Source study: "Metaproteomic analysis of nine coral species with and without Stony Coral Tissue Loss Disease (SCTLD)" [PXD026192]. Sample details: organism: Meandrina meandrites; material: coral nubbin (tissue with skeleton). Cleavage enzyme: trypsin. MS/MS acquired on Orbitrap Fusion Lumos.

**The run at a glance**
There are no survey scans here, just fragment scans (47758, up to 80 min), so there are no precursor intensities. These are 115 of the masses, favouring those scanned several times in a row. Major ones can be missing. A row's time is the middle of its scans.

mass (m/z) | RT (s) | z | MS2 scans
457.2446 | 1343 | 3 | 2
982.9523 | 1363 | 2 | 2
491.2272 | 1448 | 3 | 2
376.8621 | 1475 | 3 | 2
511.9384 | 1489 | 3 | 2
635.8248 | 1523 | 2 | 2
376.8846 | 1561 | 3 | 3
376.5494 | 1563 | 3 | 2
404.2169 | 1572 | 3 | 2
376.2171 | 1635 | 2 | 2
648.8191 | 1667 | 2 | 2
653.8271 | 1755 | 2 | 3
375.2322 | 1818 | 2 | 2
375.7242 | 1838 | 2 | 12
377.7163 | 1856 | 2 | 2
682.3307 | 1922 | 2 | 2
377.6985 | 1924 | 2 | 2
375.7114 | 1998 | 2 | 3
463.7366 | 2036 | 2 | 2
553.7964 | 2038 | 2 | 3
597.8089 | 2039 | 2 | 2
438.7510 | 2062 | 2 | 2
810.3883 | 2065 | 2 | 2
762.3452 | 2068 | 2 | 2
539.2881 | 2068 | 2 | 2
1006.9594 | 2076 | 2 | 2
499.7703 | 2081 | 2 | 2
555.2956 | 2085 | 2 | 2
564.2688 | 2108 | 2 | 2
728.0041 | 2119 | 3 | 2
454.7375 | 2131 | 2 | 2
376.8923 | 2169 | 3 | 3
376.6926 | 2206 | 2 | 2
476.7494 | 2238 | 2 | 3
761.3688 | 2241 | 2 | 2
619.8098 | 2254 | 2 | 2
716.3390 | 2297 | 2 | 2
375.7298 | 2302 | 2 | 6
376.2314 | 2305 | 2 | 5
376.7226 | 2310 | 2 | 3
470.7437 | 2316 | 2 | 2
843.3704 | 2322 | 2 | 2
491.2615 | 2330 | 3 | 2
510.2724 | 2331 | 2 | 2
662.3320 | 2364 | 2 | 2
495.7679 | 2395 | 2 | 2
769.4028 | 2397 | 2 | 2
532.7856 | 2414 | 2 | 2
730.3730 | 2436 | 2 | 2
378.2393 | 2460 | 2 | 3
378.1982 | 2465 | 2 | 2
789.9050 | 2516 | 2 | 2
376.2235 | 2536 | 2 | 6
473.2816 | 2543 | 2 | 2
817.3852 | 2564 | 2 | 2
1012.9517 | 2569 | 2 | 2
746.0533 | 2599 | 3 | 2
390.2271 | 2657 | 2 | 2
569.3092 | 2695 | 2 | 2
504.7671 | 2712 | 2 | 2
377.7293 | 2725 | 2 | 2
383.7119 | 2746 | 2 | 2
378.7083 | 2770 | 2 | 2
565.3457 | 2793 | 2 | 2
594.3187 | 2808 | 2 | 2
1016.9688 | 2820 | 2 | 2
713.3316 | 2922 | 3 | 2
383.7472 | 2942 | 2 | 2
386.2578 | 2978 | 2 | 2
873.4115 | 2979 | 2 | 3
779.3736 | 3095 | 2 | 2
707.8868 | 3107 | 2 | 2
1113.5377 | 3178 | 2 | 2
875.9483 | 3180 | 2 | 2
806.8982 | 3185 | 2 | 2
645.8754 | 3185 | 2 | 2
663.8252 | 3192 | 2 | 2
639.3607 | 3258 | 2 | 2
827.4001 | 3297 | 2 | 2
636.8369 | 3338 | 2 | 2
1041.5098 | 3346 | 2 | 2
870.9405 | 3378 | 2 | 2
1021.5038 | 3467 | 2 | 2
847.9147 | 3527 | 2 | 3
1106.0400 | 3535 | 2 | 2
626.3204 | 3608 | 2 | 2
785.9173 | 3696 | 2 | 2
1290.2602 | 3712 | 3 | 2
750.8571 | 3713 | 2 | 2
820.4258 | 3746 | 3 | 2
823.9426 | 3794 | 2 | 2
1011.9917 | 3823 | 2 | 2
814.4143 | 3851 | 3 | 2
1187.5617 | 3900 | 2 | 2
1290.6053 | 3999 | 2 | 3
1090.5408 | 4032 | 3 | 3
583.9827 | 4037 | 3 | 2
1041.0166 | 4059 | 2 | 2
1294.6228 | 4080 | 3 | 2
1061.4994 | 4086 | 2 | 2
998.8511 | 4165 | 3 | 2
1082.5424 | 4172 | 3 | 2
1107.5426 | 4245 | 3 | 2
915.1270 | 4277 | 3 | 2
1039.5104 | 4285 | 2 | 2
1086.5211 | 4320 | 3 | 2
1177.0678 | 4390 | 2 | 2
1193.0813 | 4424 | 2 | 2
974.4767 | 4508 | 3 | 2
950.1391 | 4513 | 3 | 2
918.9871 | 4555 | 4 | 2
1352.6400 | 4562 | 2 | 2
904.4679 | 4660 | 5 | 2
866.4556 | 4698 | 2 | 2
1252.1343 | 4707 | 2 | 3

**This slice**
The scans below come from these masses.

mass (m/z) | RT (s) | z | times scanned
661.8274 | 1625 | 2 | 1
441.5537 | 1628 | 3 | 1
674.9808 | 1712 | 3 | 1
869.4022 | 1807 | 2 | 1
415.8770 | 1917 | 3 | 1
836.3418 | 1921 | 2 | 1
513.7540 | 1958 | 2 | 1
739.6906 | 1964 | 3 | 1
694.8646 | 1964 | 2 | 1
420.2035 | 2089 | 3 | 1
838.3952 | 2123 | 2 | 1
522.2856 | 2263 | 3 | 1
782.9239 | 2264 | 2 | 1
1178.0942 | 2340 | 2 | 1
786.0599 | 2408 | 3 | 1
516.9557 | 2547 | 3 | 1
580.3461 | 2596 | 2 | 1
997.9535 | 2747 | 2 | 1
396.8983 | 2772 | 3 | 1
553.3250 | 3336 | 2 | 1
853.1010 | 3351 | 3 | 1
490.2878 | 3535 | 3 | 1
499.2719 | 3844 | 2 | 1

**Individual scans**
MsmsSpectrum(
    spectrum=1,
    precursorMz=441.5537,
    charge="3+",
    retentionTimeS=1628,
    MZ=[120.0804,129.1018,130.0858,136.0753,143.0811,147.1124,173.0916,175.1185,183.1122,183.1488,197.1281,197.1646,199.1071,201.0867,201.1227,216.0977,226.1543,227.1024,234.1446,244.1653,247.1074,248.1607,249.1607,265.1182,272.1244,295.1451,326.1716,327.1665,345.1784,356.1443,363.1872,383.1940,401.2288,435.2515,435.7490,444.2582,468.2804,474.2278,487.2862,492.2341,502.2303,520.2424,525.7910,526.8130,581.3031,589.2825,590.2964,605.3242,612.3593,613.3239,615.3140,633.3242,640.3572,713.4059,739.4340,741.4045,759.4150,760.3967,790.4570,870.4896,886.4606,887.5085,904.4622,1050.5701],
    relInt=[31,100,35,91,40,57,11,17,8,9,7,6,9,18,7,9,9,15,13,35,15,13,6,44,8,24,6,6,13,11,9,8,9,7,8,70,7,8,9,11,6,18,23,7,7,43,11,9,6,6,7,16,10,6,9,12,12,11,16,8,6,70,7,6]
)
Explained peaks: [(147.11, "y1 +K"), (234.14, "y2 +S"), (363.19, "y3 +E"), (492.23, "y4 +E"), (589.28, "y5 +P"), (295.15, "y5(2+)"), (520.24, "b4"), (633.32, "b5 +L"), (129.10, "y1-H2O"), (130.09, "y1-NH3"), (345.18, "y3-H2O"), (173.09, "y3-H2O(2+)"), (502.23, "b4-H2O"), (615.31, "b5-H2O"), (356.14, "int(PEE)"), (120.08, "F immonium")]
Shortlist: {"KFDELTPEESK": "99%"}

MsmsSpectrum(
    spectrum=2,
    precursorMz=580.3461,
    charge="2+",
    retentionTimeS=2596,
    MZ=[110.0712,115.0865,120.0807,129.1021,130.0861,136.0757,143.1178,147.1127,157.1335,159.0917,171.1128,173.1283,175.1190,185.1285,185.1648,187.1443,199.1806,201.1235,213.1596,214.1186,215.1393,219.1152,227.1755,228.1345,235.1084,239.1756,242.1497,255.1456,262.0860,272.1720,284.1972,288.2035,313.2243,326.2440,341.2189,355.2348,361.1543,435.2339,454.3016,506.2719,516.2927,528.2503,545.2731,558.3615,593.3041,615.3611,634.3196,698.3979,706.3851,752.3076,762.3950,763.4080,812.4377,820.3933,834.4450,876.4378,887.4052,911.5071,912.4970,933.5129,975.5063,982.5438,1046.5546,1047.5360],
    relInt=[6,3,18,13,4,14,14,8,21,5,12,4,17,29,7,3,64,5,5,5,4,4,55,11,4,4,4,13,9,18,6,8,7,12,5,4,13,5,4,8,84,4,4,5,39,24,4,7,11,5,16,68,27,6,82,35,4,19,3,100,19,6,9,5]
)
Explained peaks: [(175.12, "y1 +R"), (272.17, "y2 +P"), (435.23, "y3 +Y"), (506.27, "y4 +A"), (593.30, "y5 +S"), (706.39, "y6 +I"), (763.41, "y7 +G"), (834.45, "y8 +A"), (933.51, "y9 +V"), (227.18, "b2 +LI"), (326.24, "b3 +V"), (454.30, "b5 +AG"), (255.15, "y2-NH3"), (199.18, "a2"), (143.12, "int(VA-CO)"), (171.11, "int(VA)"), (173.13, "int(IS-CO)"), (185.16, "int(IV-CO)"), (201.12, "int(IS)"), (213.16, "int(IV)"), (228.13, "int(VAG)"), (235.11, "int(AY)"), (242.15, "int(AGI)"), (284.20, "int(IVA)"), (341.22, "int(IVAG)"), (136.08, "Y immonium")]
Shortlist: {"LIVAGISAYPR": "99%"}

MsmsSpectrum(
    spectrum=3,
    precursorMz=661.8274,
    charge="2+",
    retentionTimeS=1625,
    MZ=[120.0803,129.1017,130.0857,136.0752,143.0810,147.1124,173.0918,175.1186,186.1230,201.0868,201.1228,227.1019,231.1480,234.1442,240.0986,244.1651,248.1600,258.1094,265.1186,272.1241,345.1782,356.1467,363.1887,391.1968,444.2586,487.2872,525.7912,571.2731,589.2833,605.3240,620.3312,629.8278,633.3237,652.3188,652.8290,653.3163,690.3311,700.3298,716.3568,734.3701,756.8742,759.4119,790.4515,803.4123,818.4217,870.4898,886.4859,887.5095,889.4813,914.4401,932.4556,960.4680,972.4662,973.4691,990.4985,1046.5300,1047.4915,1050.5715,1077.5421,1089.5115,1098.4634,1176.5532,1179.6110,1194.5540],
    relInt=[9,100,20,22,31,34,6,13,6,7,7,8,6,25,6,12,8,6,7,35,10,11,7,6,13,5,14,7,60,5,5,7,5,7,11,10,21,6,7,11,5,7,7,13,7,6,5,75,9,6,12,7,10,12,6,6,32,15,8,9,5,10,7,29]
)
Same neutral mass as scan 1, at another charge and at about the same time. Recurring here: scan 1's b5, y1, y2, y3 and y5.
Explained peaks: [(147.11, "y1 +K"), (234.14, "y2 +S"), (363.19, "y3 +E"), (589.28, "y5 +PE"), (690.33, "y6 +T"), (803.41, "y7 +L"), (932.46, "y8 +E"), (1047.49, "y9 +D"), (1194.55, "y10 +F"), (391.20, "b3 +KFD"), (633.32, "b5 +EL"), (734.37, "b6 +T"), (960.47, "b8 +PE"), (1089.51, "b9 +E"), (1176.55, "b10 +S"), (129.10, "y1-H2O"), (130.09, "y1-NH3"), (345.18, "y3-H2O"), (571.27, "y5-H2O"), (914.44, "y8-H2O"), (716.36, "b6-H2O"), (652.83, "precursor-H2O(2+)"), (653.32, "precursor-NH3(2+)"), (227.10, "int(PE)"), (356.15, "int(PEE)"), (120.08, "F immonium")]
Shortlist: {"KFDELTPEESK": "99%"}

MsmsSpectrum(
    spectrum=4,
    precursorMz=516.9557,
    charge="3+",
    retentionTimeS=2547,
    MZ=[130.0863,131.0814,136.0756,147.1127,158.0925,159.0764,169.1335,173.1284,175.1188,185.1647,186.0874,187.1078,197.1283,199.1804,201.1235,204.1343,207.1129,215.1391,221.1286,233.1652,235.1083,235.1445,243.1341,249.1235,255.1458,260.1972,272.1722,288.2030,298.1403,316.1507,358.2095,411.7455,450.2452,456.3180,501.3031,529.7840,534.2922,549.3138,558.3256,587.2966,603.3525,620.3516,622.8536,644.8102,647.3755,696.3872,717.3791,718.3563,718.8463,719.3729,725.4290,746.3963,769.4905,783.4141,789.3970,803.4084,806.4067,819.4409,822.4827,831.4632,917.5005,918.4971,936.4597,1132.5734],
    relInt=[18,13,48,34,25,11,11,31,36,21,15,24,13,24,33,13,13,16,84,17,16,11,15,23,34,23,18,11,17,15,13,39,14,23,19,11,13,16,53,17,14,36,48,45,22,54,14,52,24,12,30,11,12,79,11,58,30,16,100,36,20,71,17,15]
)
Explained peaks: [(147.11, "y1 +K"), (204.13, "y2 +G"), (501.30, "y5 +PTV"), (558.33, "y6 +G"), (803.41, "y9 +GGM"), (534.29, "b4"), (647.38, "b5 +I"), (130.09, "y1-NH3"), (187.11, "y2-NH3"), (136.08, "Y immonium")]
Shortlist: {"YKLEIVGGMGPTVGK": "99%"}

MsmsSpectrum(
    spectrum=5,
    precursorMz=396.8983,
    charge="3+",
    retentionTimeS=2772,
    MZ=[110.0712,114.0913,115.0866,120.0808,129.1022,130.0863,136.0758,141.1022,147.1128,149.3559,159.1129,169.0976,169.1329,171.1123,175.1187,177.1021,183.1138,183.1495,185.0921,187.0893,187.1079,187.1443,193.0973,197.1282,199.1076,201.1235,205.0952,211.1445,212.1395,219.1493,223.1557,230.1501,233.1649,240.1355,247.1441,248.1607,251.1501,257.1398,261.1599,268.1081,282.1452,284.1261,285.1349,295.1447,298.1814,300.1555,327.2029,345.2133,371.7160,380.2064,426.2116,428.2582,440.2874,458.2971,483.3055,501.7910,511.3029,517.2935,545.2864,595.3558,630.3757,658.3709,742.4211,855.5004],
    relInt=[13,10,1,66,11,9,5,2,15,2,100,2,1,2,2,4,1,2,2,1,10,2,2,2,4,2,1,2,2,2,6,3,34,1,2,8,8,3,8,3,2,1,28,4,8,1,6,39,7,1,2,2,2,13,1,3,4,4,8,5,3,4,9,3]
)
Explained peaks: [(147.11, "y1 +K"), (248.16, "y2 +T"), (345.21, "y3 +P"), (458.30, "y4 +I"), (595.36, "y5 +H"), (298.18, "y5(2+)"), (742.42, "y6 +F"), (371.72, "y6(2+)"), (855.50, "y7 +L"), (428.26, "y7(2+)"), (501.79, "y8(2+) +F"), (187.11, "b2 +SV"), (129.10, "y1-H2O"), (130.09, "y1-NH3"), (230.15, "y2-H2O"), (327.20, "y3-H2O"), (440.29, "y4-H2O"), (169.10, "b2-H2O"), (159.11, "a2"), (171.11, "int(PT-CO)"), (183.15, "int(IP-CO)"), (199.11, "int(PT)"), (211.14, "int(IP)"), (219.15, "int(VF-CO)"), (223.16, "int(HI-CO)"), (233.16, "int(FL-CO)"), (247.14, "int(VF)"), (251.15, "int(HI)"), (257.14, "int(FH-CO)"), (261.16, "int(FL)"), (285.13, "int(FH)"), (511.30, "int(LFHI)"), (545.29, "int(FLFH)"), (110.07, "H immonium"), (120.08, "F immonium")]
Shortlist: {"SVFLFHIPTK": "99%"}

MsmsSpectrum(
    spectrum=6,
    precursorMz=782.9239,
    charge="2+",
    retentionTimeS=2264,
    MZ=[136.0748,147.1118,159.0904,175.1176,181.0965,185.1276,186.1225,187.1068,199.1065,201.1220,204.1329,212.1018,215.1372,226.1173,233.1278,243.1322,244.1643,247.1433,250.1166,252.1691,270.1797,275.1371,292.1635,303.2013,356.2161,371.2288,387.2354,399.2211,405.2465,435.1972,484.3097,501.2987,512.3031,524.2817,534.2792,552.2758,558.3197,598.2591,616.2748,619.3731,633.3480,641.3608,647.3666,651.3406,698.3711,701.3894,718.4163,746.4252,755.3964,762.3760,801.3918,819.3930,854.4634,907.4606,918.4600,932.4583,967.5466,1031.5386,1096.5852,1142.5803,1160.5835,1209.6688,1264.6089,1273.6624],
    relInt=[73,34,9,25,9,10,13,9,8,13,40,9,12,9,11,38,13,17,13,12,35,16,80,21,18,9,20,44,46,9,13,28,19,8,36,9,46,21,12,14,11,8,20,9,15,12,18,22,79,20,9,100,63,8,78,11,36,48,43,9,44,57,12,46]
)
Relative to scan 4, this peptide measures about 15.99 Da heavier. Shared peaks include scan 4's b4, b5, y1, y2, y5 and y6. Shifted by that mass: scan 4's y9 to 819.39.
Explained peaks: [(147.11, "y1 +K"), (204.13, "y2 +G"), (303.20, "y3 +V"), (501.30, "y5 +PT"), (558.32, "y6 +G"), (762.38, "y8 +GM[Oxidation]"), (819.39, "y9 +G"), (918.46, "y10 +V"), (1031.54, "y11 +I"), (1160.58, "y12 +E"), (1273.66, "y13 +L"), (701.39, "y14(2+) +K"), (292.16, "b2 +YK"), (405.25, "b3 +L"), (534.28, "b4 +E"), (647.37, "b5 +I"), (746.43, "b6 +V"), (186.12, "y2-H2O"), (187.11, "y2-NH3"), (641.36, "y7-CH4SO"), (755.40, "y9-CH4SO"), (801.39, "y9-H2O"), (854.46, "y10-CH4SO"), (967.55, "y11-CH4SO"), (1096.59, "y12-CH4SO"), (1142.58, "y12-H2O"), (1209.67, "y13-CH4SO"), (275.14, "b2-NH3"), (387.24, "b3-H2O"), (619.37, "a5"), (181.10, "int(PT-H2O)"), (199.11, "int(PT)"), (201.12, "int(TV)"), (215.14, "int(LE-CO)"), (243.13, "int(LE)"), (270.18, "int(IVG)"), (356.22, "int(LEI)"), (371.23, "int(KLE)"), (399.22, "int(EIVG)"), (484.31, "int(KLEI)"), (136.07, "Y immonium")]
Shortlist: {"YKLEIVGGM[Oxidation]GPTVGK": "99%"}

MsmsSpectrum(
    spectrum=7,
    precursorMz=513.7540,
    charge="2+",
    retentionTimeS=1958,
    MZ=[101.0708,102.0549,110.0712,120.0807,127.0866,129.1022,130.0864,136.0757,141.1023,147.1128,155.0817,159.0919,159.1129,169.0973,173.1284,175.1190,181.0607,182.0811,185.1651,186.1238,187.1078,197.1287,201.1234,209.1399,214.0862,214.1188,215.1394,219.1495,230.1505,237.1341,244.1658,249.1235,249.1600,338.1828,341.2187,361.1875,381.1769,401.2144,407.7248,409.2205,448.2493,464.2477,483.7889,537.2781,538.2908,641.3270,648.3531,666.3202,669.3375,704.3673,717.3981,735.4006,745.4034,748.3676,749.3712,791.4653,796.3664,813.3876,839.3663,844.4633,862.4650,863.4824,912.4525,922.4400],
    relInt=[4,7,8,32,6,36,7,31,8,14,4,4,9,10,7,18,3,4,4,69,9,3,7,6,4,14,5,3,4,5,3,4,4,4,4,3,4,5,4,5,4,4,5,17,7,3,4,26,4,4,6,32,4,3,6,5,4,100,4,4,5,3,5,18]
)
Explained peaks: [(175.12, "y1 +R"), (338.18, "y2 +Y"), (409.22, "y3 +A"), (537.28, "y4 +Q"), (666.32, "y5 +E"), (813.39, "y6 +F"), (912.45, "y7 +V"), (214.12, "b2 +NV"), (361.19, "b3 +F"), (796.37, "y6-NH3"), (186.12, "a2"), (101.07, "Q immonium"), (102.05, "E immonium"), (120.08, "F immonium"), (136.08, "Y immonium")]
Shortlist: {"NVFEQAYR": "99%"}

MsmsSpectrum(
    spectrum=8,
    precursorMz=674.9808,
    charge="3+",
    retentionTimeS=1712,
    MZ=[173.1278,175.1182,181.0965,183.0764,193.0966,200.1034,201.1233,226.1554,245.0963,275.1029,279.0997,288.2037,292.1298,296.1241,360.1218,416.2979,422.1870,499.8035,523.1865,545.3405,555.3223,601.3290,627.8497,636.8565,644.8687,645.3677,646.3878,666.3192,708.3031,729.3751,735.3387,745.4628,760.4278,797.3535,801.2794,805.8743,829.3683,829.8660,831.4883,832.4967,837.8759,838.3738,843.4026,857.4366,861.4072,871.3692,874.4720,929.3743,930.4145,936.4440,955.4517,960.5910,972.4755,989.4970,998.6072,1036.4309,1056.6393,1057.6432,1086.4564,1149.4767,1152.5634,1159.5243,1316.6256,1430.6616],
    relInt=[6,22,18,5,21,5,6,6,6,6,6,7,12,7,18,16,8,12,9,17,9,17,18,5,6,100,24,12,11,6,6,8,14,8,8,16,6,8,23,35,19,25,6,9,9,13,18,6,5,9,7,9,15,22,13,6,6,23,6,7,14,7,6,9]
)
Explained peaks: [(416.30, "y3 +LRK"), (545.34, "y4 +E"), (646.39, "y5 +T"), (760.43, "y6 +N"), (874.47, "y7 +N"), (989.50, "y8 +D"), (1152.56, "y9 +Y"), (1430.66, "y11 +DY"), (837.88, "y13(2+) +PM[Oxidation]"), (708.30, "b6"), (871.37, "b7 +Y"), (857.44, "y7-NH3"), (972.48, "y8-NH3"), (805.87, "y13-CH4SO(2+)"), (829.37, "y13-NH3(2+)"), (193.10, "a2"), (360.12, "int(PM[Oxidation]D)"), (523.19, "int(PM[Oxidation]DY)"), (801.28, "int(PM[Oxidation]DYYD)"), (829.87, "y13-NH3(2+) iso1"), (838.37, "y13(2+) iso1")]
Shortlist: {"GYKPM[Oxidation]DYYDNNTELRK": "99%"}

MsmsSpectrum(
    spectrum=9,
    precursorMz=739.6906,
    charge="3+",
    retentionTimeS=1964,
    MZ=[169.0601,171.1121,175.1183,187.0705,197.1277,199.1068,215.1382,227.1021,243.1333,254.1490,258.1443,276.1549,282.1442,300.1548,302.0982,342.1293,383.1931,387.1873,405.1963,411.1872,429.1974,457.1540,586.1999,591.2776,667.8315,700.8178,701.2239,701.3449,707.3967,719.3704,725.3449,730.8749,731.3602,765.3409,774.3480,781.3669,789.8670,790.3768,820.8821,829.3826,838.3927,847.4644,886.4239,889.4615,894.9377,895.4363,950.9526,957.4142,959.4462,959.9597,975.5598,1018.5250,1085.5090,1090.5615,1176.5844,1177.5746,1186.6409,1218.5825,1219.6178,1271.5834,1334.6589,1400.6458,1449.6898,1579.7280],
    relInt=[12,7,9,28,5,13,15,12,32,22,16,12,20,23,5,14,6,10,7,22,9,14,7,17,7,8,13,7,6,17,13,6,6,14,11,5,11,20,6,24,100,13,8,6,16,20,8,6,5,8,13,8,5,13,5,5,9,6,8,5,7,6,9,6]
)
Explained peaks: [(175.12, "y1 +R"), (1334.66, "y11"), (667.83, "y11(2+)"), (1449.69, "y12 +D"), (725.34, "y12(2+)"), (894.94, "y15(2+) +LEP"), (300.15, "b3 +EAV"), (429.20, "b4 +E"), (838.39, "b15(2+)"), (895.44, "y7-H2O"), (886.42, "y15-NH3(2+)"), (950.95, "y16-NH3(2+)"), (282.14, "b3-H2O"), (411.19, "b4-H2O"), (829.38, "b15-H2O(2+)"), (342.13, "int(EPD)")]
Shortlist: {"EAVELEPDVQHGIEEVMHR": "75%", "EAVELPEDVQHGIEEVMHR": "10%"}

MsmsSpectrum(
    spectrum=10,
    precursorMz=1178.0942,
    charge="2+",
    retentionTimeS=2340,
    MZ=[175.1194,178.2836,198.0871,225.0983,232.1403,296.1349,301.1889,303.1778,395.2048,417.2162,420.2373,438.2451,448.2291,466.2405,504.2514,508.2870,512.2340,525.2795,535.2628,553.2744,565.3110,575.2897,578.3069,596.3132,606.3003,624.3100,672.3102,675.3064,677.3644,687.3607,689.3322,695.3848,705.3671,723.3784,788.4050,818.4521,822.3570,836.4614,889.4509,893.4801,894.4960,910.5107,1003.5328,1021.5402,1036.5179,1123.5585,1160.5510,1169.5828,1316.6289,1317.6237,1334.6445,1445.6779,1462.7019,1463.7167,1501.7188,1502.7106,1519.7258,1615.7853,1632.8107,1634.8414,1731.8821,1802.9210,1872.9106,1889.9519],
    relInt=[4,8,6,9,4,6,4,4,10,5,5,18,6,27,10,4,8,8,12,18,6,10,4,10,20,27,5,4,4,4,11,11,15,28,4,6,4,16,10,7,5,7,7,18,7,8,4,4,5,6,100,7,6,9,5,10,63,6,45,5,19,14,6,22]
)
Explained peaks: [(175.12, "y1 +R"), (232.14, "y2 +G"), (303.18, "y3 +A"), (417.22, "y4 +N"), (504.25, "y5 +S"), (575.29, "y6 +A"), (689.33, "y7 +N"), (788.41, "y8 +V"), (889.45, "y9 +T"), (1036.52, "y10 +F"), (1123.56, "y11 +S"), (1334.64, "y13 +PN"), (1462.70, "y14 +Q"), (1519.73, "y15 +G"), (1632.81, "y16 +L"), (1731.88, "y17 +V"), (1802.92, "y18 +A"), (1889.95, "y19 +S"), (466.24, "b5"), (553.27, "b6 +S"), (624.31, "b7 +A"), (723.38, "b8 +V"), (836.46, "b9 +L"), (893.48, "b10 +G"), (1021.54, "b11 +Q"), (672.31, "y7-NH3"), (1316.63, "y13-H2O"), (1317.62, "y13-NH3"), (1445.68, "y14-NH3"), (1501.72, "y15-H2O"), (1502.71, "y15-NH3"), (1615.79, "y16-NH3"), (1872.91, "y19-NH3"), (198.09, "b3-H2O"), (448.23, "b5-H2O"), (535.26, "b6-H2O"), (606.30, "b7-H2O"), (705.37, "b8-H2O"), (818.45, "b9-H2O"), (1003.53, "b11-H2O"), (438.25, "a5"), (525.28, "a6"), (596.31, "a7"), (695.38, "a8"), (1169.58, "precursor-NH3(2+)"), (225.10, "int(HS)"), (296.13, "int(HSA)"), (395.20, "int(GLHS)"), (1463.72, "y14 iso1")]
Shortlist: {"GTGLHSAVLGQPNSFTVNASNAGR": "99%"}

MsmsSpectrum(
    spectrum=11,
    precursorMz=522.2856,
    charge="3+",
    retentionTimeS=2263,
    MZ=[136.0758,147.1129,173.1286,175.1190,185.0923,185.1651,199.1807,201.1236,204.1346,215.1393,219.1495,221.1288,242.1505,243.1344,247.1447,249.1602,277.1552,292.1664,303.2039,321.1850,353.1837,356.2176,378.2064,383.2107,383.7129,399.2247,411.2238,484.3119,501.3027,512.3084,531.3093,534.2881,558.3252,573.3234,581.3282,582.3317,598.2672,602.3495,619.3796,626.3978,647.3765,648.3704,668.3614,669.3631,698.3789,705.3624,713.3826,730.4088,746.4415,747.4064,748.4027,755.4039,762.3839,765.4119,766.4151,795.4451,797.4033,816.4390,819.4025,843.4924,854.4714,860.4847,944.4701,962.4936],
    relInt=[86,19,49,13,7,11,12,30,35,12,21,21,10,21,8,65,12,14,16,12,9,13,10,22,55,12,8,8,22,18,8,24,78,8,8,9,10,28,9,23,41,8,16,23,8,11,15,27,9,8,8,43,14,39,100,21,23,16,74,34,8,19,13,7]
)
Same neutral mass as scan 6, at another charge and at about the same time. Recurring here: that scan's b6, y1, y2, y3, y5, y6, y8 and y9.
Explained peaks: [(147.11, "y1 +K"), (204.13, "y2 +G"), (303.20, "y3 +V"), (501.30, "y5 +PT"), (558.33, "y6 +G"), (705.36, "y7 +M[Oxidation]"), (353.18, "y7(2+)"), (762.38, "y8 +G"), (819.40, "y9 +G"), (292.17, "b2 +YK"), (534.29, "b4 +LE"), (647.38, "b5 +I"), (746.44, "b6 +V"), (860.48, "b8 +GG"), (242.15, "y5-H2O(2+)"), (321.19, "y7-CH4SO(2+)"), (698.38, "y8-CH4SO"), (755.40, "y9-CH4SO"), (854.47, "y10-CH4SO"), (619.38, "a5"), (356.22, "int(LEI)"), (399.22, "int(EIVG)"), (484.31, "int(KLEI)"), (136.08, "Y immonium")]
Shortlist: {"YKLEIVGGM[Oxidation]GPTVGK": "99%"}

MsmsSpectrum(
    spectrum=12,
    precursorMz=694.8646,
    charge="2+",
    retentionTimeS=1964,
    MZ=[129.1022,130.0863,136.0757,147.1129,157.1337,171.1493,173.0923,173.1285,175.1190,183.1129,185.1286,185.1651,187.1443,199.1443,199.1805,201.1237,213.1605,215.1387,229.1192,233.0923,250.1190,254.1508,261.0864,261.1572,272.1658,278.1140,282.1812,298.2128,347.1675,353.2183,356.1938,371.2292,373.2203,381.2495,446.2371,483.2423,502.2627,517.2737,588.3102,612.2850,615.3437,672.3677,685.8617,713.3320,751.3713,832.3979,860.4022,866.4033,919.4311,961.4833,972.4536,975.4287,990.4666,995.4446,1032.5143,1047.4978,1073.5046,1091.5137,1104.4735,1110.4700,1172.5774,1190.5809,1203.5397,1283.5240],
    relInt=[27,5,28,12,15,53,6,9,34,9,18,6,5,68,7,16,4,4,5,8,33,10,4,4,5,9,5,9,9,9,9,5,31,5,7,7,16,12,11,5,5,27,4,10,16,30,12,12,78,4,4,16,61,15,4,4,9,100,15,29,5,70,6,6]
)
Explained peaks: -
Shortlist: none found

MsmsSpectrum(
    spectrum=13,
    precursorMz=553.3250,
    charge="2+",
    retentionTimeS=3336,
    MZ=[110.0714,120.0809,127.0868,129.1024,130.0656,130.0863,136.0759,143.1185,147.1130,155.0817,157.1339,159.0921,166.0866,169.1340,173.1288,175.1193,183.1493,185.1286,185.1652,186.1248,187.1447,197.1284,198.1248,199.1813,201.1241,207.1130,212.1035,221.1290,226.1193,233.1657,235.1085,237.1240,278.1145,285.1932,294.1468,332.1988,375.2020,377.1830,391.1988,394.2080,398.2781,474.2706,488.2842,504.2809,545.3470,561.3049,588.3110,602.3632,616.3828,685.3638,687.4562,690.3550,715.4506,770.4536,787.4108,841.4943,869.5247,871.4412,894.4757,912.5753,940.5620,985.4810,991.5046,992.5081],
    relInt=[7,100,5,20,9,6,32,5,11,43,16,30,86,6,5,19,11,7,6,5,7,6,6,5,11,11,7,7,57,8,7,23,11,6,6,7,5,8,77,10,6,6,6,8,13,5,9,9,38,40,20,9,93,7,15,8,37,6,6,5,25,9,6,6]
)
Explained peaks: [(166.09, "y1 +F"), (237.12, "y2 +A"), (294.15, "y3 +G"), (391.20, "y4 +P"), (561.30, "y6 +AV"), (186.12, "b2 +KG"), (285.19, "b3 +V"), (398.28, "b4 +L"), (545.35, "b5 +F"), (616.38, "b6 +A"), (715.45, "b7 +V"), (869.52, "b9 +PG"), (940.56, "b10 +A"), (687.46, "a7"), (912.58, "a10"), (127.09, "int(PG-CO)"), (155.08, "int(PG)"), (169.13, "int(VP-CO)"), (197.13, "int(VP)"), (226.12, "int(PGA)"), (332.20, "int(LFA)"), (120.08, "F immonium")]
Shortlist: {"KGVLFAVPGAF": "99%"}

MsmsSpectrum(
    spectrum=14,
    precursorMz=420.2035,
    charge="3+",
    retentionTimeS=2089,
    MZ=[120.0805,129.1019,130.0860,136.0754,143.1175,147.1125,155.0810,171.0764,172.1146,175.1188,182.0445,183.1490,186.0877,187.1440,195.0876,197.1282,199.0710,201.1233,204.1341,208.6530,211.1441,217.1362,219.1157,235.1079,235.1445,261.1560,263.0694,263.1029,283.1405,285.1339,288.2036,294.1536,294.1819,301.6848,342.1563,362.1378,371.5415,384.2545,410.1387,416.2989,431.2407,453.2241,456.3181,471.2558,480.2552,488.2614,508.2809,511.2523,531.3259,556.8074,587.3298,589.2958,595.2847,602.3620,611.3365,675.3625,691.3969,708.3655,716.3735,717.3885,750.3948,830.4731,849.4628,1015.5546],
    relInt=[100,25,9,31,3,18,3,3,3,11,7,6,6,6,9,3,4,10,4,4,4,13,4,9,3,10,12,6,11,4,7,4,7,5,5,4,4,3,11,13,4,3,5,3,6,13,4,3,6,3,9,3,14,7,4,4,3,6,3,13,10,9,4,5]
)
Explained peaks: [(147.11, "y1 +K"), (294.18, "y2 +F"), (431.24, "y3 +H"), (488.26, "y4 +G"), (587.33, "y5 +V"), (750.39, "y6 +Y"), (849.46, "y7 +V"), (263.10, "b2 +FD"), (410.14, "b3 +M[Oxidation]"), (129.10, "y1-H2O"), (130.09, "y1-NH3"), (235.11, "a2"), (195.09, "int(GH)"), (263.07, "int(DM[Oxidation])"), (285.13, "int(HF)"), (342.16, "int(GHF)"), (362.14, "int(DM[Oxidation]V)"), (120.08, "F immonium"), (136.08, "Y immonium")]
Shortlist: {"FDM[Oxidation]VYVGHFK": "98%"}

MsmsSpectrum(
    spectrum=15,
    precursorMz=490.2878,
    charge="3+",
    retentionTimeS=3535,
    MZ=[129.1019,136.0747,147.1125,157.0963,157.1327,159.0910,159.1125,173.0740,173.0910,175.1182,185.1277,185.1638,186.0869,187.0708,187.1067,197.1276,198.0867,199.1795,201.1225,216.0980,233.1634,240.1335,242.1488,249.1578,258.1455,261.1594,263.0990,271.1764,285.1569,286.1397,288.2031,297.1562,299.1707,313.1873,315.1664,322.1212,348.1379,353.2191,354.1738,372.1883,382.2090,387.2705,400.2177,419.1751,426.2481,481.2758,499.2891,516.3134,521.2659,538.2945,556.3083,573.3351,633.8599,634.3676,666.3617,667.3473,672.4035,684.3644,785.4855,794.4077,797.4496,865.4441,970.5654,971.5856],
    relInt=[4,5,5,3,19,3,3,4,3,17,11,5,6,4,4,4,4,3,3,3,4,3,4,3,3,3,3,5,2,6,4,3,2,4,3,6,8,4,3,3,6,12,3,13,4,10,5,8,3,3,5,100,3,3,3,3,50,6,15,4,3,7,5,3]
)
Explained peaks: [(175.12, "y1 +R"), (288.20, "y2 +L"), (387.27, "y3 +V"), (516.31, "y4 +E"), (573.34, "y5 +G"), (672.40, "y6 +V"), (785.49, "y7 +I"), (970.57, "y9 +GQ"), (185.13, "b2 +AL"), (313.19, "b3 +Q"), (400.22, "b4 +S"), (499.29, "b5 +V"), (556.31, "b6 +G"), (684.36, "b7 +Q"), (797.45, "b8 +I"), (271.18, "y2-NH3"), (633.86, "y12-H2O(2+)"), (382.21, "b4-H2O"), (481.28, "b5-H2O"), (538.29, "b6-H2O"), (666.36, "b7-H2O"), (667.35, "b7-NH3"), (157.13, "a2"), (129.10, "int(VG-CO)"), (157.10, "int(VG)"), (159.11, "int(SV-CO)"), (186.09, "int(GQ)"), (187.07, "int(GE)"), (187.11, "int(SV)"), (198.09, "int(QS-H2O)"), (216.10, "int(QS)"), (242.15, "int(LQ)"), (285.16, "int(VGQ)"), (286.14, "int(VGE)"), (297.16, "int(QSV-H2O)"), (299.17, "int(GQI)"), (315.17, "int(QSV)"), (372.19, "int(QSVG)"), (634.37, "y12-H2O(2+) iso1")]
Shortlist: {"ALQSVGQIVGEVLR": "99%"}

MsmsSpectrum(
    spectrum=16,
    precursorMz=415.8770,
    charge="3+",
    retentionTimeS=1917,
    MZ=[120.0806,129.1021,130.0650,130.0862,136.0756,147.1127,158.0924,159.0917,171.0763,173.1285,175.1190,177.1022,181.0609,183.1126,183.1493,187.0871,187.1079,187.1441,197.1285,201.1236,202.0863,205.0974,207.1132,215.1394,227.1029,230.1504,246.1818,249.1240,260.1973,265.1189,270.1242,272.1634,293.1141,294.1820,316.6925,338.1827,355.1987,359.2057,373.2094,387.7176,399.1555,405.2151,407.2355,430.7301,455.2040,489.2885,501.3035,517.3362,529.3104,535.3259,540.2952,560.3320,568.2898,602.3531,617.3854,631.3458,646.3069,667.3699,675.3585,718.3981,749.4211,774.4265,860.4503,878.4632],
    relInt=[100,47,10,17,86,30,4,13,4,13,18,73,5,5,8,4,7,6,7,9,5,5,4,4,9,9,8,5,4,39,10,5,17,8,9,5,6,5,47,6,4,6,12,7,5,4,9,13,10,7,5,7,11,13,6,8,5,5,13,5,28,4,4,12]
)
Explained peaks: [(147.11, "y1 +K"), (373.21, "y3 +PE"), (187.11, "y3(2+)"), (501.30, "y4 +K"), (602.35, "y5 +T"), (749.42, "y6 +F"), (878.46, "y7 +E"), (205.10, "b2 +GF"), (129.10, "y1-H2O"), (130.09, "y1-NH3"), (355.20, "y3-H2O"), (860.45, "y7-H2O"), (430.73, "y7-H2O(2+)"), (187.09, "b2-H2O"), (177.10, "a2"), (227.10, "int(PE)"), (230.15, "int(TK)"), (249.12, "int(FT)"), (265.12, "int(YE-CO)"), (293.11, "int(YE)"), (120.08, "F immonium"), (136.08, "Y immonium")]
Shortlist: {"GFYEFTKPEK": "99%"}

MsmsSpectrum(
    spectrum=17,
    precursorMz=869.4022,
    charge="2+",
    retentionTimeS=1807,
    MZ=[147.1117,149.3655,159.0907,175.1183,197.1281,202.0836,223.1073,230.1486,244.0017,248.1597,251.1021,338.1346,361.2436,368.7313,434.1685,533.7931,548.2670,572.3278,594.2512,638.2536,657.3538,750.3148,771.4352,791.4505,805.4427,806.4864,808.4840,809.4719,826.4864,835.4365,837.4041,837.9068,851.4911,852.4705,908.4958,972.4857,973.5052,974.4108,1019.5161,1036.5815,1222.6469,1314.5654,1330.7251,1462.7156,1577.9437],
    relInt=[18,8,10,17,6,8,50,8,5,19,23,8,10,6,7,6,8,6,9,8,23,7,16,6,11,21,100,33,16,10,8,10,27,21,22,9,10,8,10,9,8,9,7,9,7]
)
Explained peaks: [(147.11, "y1 +K"), (248.16, "y2 +T"), (361.24, "y3 +L"), (835.44, "y7"), (972.49, "y8 +H"), (251.10, "b2 +SY"), (338.13, "b3 +S"), (638.25, "b5 +NW"), (974.41, "b8 +QHA"), (230.15, "y2-H2O"), (771.44, "y7-CH4SO"), (908.50, "y8-CH4SO"), (434.17, "b4-H2O"), (223.11, "a2"), (837.40, "precursor-CH4SO(2+)"), (159.09, "W immonium"), (837.91, "precursor-CH4SO(2+) iso1")]
Shortlist: {"SYSNWQHAQQM[Oxidation]LTK": "99%"}

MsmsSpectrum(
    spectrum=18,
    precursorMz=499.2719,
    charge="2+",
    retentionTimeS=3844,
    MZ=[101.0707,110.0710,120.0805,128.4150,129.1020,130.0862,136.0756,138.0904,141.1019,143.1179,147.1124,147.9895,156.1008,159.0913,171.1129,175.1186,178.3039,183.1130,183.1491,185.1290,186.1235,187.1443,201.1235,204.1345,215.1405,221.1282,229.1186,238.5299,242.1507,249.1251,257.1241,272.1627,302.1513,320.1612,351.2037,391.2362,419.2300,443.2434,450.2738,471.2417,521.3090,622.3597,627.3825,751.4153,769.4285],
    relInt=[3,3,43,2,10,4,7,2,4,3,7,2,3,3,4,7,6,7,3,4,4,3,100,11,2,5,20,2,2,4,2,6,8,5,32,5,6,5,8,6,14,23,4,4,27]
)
Explained peaks: [(147.11, "y1 +K"), (204.13, "y2 +G"), (351.20, "y3 +F"), (450.27, "y4 +V"), (521.31, "y5 +A"), (622.36, "y6 +T"), (769.43, "y7 +F"), (229.12, "b2 +DL"), (129.10, "y1-H2O"), (130.09, "y1-NH3"), (186.12, "y2-H2O"), (751.42, "y7-H2O"), (201.12, "a2"), (143.12, "int(AV-CO)"), (171.11, "int(AV)"), (221.13, "int(FT-CO)"), (249.13, "int(FT)"), (272.16, "int(TAV)"), (302.15, "int(FTA-H2O)"), (320.16, "int(FTA)"), (419.23, "int(FTAV)"), (120.08, "F immonium")]
Shortlist: {"DLFTAVFGK": "99%"}

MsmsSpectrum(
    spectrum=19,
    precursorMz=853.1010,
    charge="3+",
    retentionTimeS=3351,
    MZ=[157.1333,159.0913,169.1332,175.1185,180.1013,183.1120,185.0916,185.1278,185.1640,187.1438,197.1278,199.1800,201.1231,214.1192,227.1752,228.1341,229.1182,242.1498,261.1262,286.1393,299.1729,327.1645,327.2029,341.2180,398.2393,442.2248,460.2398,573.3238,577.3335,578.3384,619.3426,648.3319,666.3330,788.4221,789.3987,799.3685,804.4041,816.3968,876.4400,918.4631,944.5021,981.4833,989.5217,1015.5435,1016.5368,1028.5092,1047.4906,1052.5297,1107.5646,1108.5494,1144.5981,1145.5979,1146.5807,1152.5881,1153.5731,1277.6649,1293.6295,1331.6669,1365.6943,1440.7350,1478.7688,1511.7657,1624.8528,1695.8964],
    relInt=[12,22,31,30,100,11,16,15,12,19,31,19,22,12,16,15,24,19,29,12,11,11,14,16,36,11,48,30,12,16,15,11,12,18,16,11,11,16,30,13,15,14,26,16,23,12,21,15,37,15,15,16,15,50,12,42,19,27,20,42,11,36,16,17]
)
Explained peaks: [(460.24, "y4"), (573.32, "y5 +L"), (816.40, "y7 +QD"), (944.50, "y8 +K"), (1107.56, "y9 +Y"), (1277.66, "y11 +GI"), (1440.74, "y12 +Y"), (1511.77, "y13 +A"), (1624.85, "y14 +L"), (1695.90, "y15 +A"), (261.13, "b2 +LM[Oxidation]"), (442.22, "y4-H2O"), (197.13, "b2-CH4SO"), (1028.51, "b10-H2O"), (242.15, "int(AVA)")]
Shortlist: {"LM[Oxidation]NDTTAVALAYGIYKQDLPTDK": "99%"}

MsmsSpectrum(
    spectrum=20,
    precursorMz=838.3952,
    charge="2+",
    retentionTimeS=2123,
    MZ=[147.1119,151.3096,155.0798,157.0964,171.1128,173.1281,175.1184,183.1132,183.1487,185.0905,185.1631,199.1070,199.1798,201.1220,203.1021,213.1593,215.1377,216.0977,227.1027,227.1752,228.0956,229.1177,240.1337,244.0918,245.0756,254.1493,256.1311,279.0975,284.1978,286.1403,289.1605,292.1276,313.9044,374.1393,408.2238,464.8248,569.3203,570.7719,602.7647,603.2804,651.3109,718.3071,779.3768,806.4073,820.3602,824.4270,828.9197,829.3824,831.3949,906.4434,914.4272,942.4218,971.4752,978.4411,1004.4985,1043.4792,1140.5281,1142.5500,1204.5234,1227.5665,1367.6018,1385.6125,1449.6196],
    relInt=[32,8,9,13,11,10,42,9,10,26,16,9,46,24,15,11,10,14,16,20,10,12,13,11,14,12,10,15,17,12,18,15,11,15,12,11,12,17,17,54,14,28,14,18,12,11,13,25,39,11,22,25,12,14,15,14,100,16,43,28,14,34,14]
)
Explained peaks: [(175.12, "y1 +R"), (289.16, "y2 +N"), (603.28, "y5 +NAE"), (718.31, "y6 +D"), (831.39, "y7 +I"), (978.44, "y8 +M[Oxidation]"), (1204.52, "y10 +PE"), (602.76, "y10(2+)"), (1449.62, "y13 +GTS"), (227.18, "b2 +IL"), (284.20, "b3 +G"), (569.32, "b6 +TSP"), (914.43, "y8-CH4SO"), (1140.53, "y10-CH4SO"), (199.18, "a2"), (829.38, "precursor-H2O(2+)"), (286.14, "int(TSP)"), (374.14, "int(PEM[Oxidation])")]
Shortlist: {"ILGTSPEM[Oxidation]IDNAENR": "90%"}

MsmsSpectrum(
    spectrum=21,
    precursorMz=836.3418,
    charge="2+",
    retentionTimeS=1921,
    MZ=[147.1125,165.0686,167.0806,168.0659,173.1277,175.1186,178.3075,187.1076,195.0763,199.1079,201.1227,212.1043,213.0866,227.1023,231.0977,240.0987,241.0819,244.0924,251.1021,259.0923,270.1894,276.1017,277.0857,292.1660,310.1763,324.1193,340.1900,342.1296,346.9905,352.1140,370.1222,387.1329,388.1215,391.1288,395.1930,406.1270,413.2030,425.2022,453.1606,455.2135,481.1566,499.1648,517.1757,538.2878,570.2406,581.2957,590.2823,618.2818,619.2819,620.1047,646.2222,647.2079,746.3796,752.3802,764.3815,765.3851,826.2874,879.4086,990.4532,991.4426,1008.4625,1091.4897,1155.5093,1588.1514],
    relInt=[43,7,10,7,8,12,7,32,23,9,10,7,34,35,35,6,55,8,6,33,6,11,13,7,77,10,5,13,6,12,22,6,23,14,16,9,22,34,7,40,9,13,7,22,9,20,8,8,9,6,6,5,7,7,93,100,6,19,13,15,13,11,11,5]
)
Explained peaks: [(147.11, "y1 +K"), (310.18, "y2 +Y"), (425.20, "y3 +D"), (538.29, "y4 +L"), (764.38, "y6 +PE"), (879.41, "y7 +D"), (1155.51, "y9 +FE"), (259.09, "b2 +EE"), (517.18, "b4 +EE"), (292.17, "y2-H2O"), (241.08, "b2-H2O"), (370.12, "b3-H2O"), (499.16, "b4-H2O"), (231.10, "a2"), (199.11, "int(PE-CO)"), (213.09, "int(DP)"), (227.10, "int(PE)"), (324.12, "int(EDP-H2O)"), (342.13, "int(EDP)"), (455.21, "int(DPEL)")]
Shortlist: {"EEEEFEDPELDYK": "90%"}

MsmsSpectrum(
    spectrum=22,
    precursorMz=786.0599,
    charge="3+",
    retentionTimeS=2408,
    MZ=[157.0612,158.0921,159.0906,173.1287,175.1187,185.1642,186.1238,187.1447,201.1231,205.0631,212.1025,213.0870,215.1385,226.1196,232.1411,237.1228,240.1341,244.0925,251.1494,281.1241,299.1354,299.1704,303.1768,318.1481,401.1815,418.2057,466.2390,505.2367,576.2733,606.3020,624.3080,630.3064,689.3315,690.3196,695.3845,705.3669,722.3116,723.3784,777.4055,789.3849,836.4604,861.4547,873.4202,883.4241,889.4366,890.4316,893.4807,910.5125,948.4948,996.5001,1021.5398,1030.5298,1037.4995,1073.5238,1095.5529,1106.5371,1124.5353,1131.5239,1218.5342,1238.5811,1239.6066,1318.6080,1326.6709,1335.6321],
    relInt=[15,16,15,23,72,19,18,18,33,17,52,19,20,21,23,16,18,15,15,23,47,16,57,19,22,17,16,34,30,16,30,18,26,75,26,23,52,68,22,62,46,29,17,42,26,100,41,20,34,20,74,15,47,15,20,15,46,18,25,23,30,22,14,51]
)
Relative to scan 10, this peptide measures about 0.98 Da heavier. The peaks in common include scan 10's b7, b8, b9, b10, b11, y1, y2 and y3. Moved by the same mass: that scan's y4 to 418.21, y5 to 505.24, y6 to 576.27, y7 to 690.32, y8 to 789.38.
Explained peaks: [(175.12, "y1 +R"), (232.14, "y2 +G"), (303.18, "y3 +A"), (418.21, "y4 +N[Deamidated]"), (505.24, "y5 +S"), (576.27, "y6 +A"), (690.32, "y7 +N"), (789.38, "y8 +V"), (890.43, "y9 +T"), (1037.50, "y10 +F"), (1124.54, "y11 +S"), (1238.58, "y12 +N"), (1335.63, "y13 +P"), (466.24, "b5"), (624.31, "b7 +SA"), (723.38, "b8 +V"), (836.46, "b9 +L"), (893.48, "b10 +G"), (1021.54, "b11 +Q"), (158.09, "y1-NH3"), (401.18, "y4-NH3"), (1318.61, "y13-NH3"), (606.30, "b7-H2O"), (705.37, "b8-H2O"), (695.38, "a8"), (173.13, "int(TV-CO)"), (201.12, "int(TV)"), (212.10, "int(PN)"), (226.12, "int(QP)"), (244.09, "int(N[Deamidated]AG)"), (251.15, "int(LH)"), (281.12, "int(PNS-H2O)"), (299.14, "int(PNS)"), (299.17, "int(LGQ)")]
Shortlist: {"GTGLHSAVLGQPNSFTVNASN[Deamidated]AGR": "99%"}

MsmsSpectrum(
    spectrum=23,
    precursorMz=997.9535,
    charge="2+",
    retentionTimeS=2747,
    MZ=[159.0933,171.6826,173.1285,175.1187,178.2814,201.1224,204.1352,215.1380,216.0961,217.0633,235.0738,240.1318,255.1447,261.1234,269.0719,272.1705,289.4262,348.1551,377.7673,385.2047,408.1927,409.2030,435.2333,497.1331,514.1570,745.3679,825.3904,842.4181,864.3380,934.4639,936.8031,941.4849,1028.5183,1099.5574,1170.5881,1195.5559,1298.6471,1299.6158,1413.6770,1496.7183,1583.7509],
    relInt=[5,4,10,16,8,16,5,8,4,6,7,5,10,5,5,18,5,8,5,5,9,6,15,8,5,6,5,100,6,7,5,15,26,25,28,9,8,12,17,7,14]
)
Explained peaks: [(175.12, "y1 +R"), (272.17, "y2 +P"), (435.23, "y3 +Y"), (745.37, "y5 +YF"), (842.42, "y6 +P"), (941.48, "y7 +V"), (1028.52, "y8 +S"), (1099.56, "y9 +A"), (1170.59, "y10 +A"), (1298.65, "y11 +Q"), (1413.68, "y12 +D"), (201.12, "b2 +TV"), (348.16, "b3 +M[Oxidation]"), (255.14, "y2-NH3"), (825.39, "y6-NH3"), (1496.72, "y13-CH4SO"), (1583.75, "y14-CH4SO"), (173.13, "a2"), (217.06, "int(M[Oxidation]S-H2O)"), (235.07, "int(M[Oxidation]S)"), (261.12, "int(PY)"), (408.19, "int(PYF)"), (497.13, "int(M[Oxidation]SM[Oxidation]D)")]
Shortlist: {"TVM[Oxidation]SM[Oxidation]DQAASVPYFYPR": "99%"}

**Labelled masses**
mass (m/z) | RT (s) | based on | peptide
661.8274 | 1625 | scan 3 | KFDELTPEESK
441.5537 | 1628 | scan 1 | KFDELTPEESK
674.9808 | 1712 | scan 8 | GYKPM[Oxidation]DYYDNNTELRK
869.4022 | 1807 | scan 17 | SYSNWQHAQQM[Oxidation]LTK
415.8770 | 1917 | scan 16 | GFYEFTKPEK
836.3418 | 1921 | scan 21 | EEEEFEDPELDYK
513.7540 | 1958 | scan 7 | NVFEQAYR
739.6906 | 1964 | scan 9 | EAVELEPDVQHGIEEVMHR (uncertain)
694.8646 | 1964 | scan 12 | unlabelled
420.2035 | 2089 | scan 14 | FDM[Oxidation]VYVGHFK
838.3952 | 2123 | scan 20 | ILGTSPEM[Oxidation]IDNAENR
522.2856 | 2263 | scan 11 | YKLEIVGGM[Oxidation]GPTVGK
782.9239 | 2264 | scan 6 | YKLEIVGGM[Oxidation]GPTVGK
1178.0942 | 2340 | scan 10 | GTGLHSAVLGQPNSFTVNASNAGR
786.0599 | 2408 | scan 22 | GTGLHSAVLGQPNSFTVNASN[Deamidated]AGR
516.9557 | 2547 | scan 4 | YKLEIVGGMGPTVGK
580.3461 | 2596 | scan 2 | LIVAGISAYPR
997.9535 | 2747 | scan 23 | TVM[Oxidation]SM[Oxidation]DQAASVPYFYPR
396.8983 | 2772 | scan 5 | SVFLFHIPTK
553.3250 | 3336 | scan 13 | KGVLFAVPGAF
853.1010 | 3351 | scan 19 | LM[Oxidation]NDTTAVALAYGIYKQDLPTDK
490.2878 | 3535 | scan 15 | ALQSVGQIVGEVLR
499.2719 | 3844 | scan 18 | DLFTAVFGK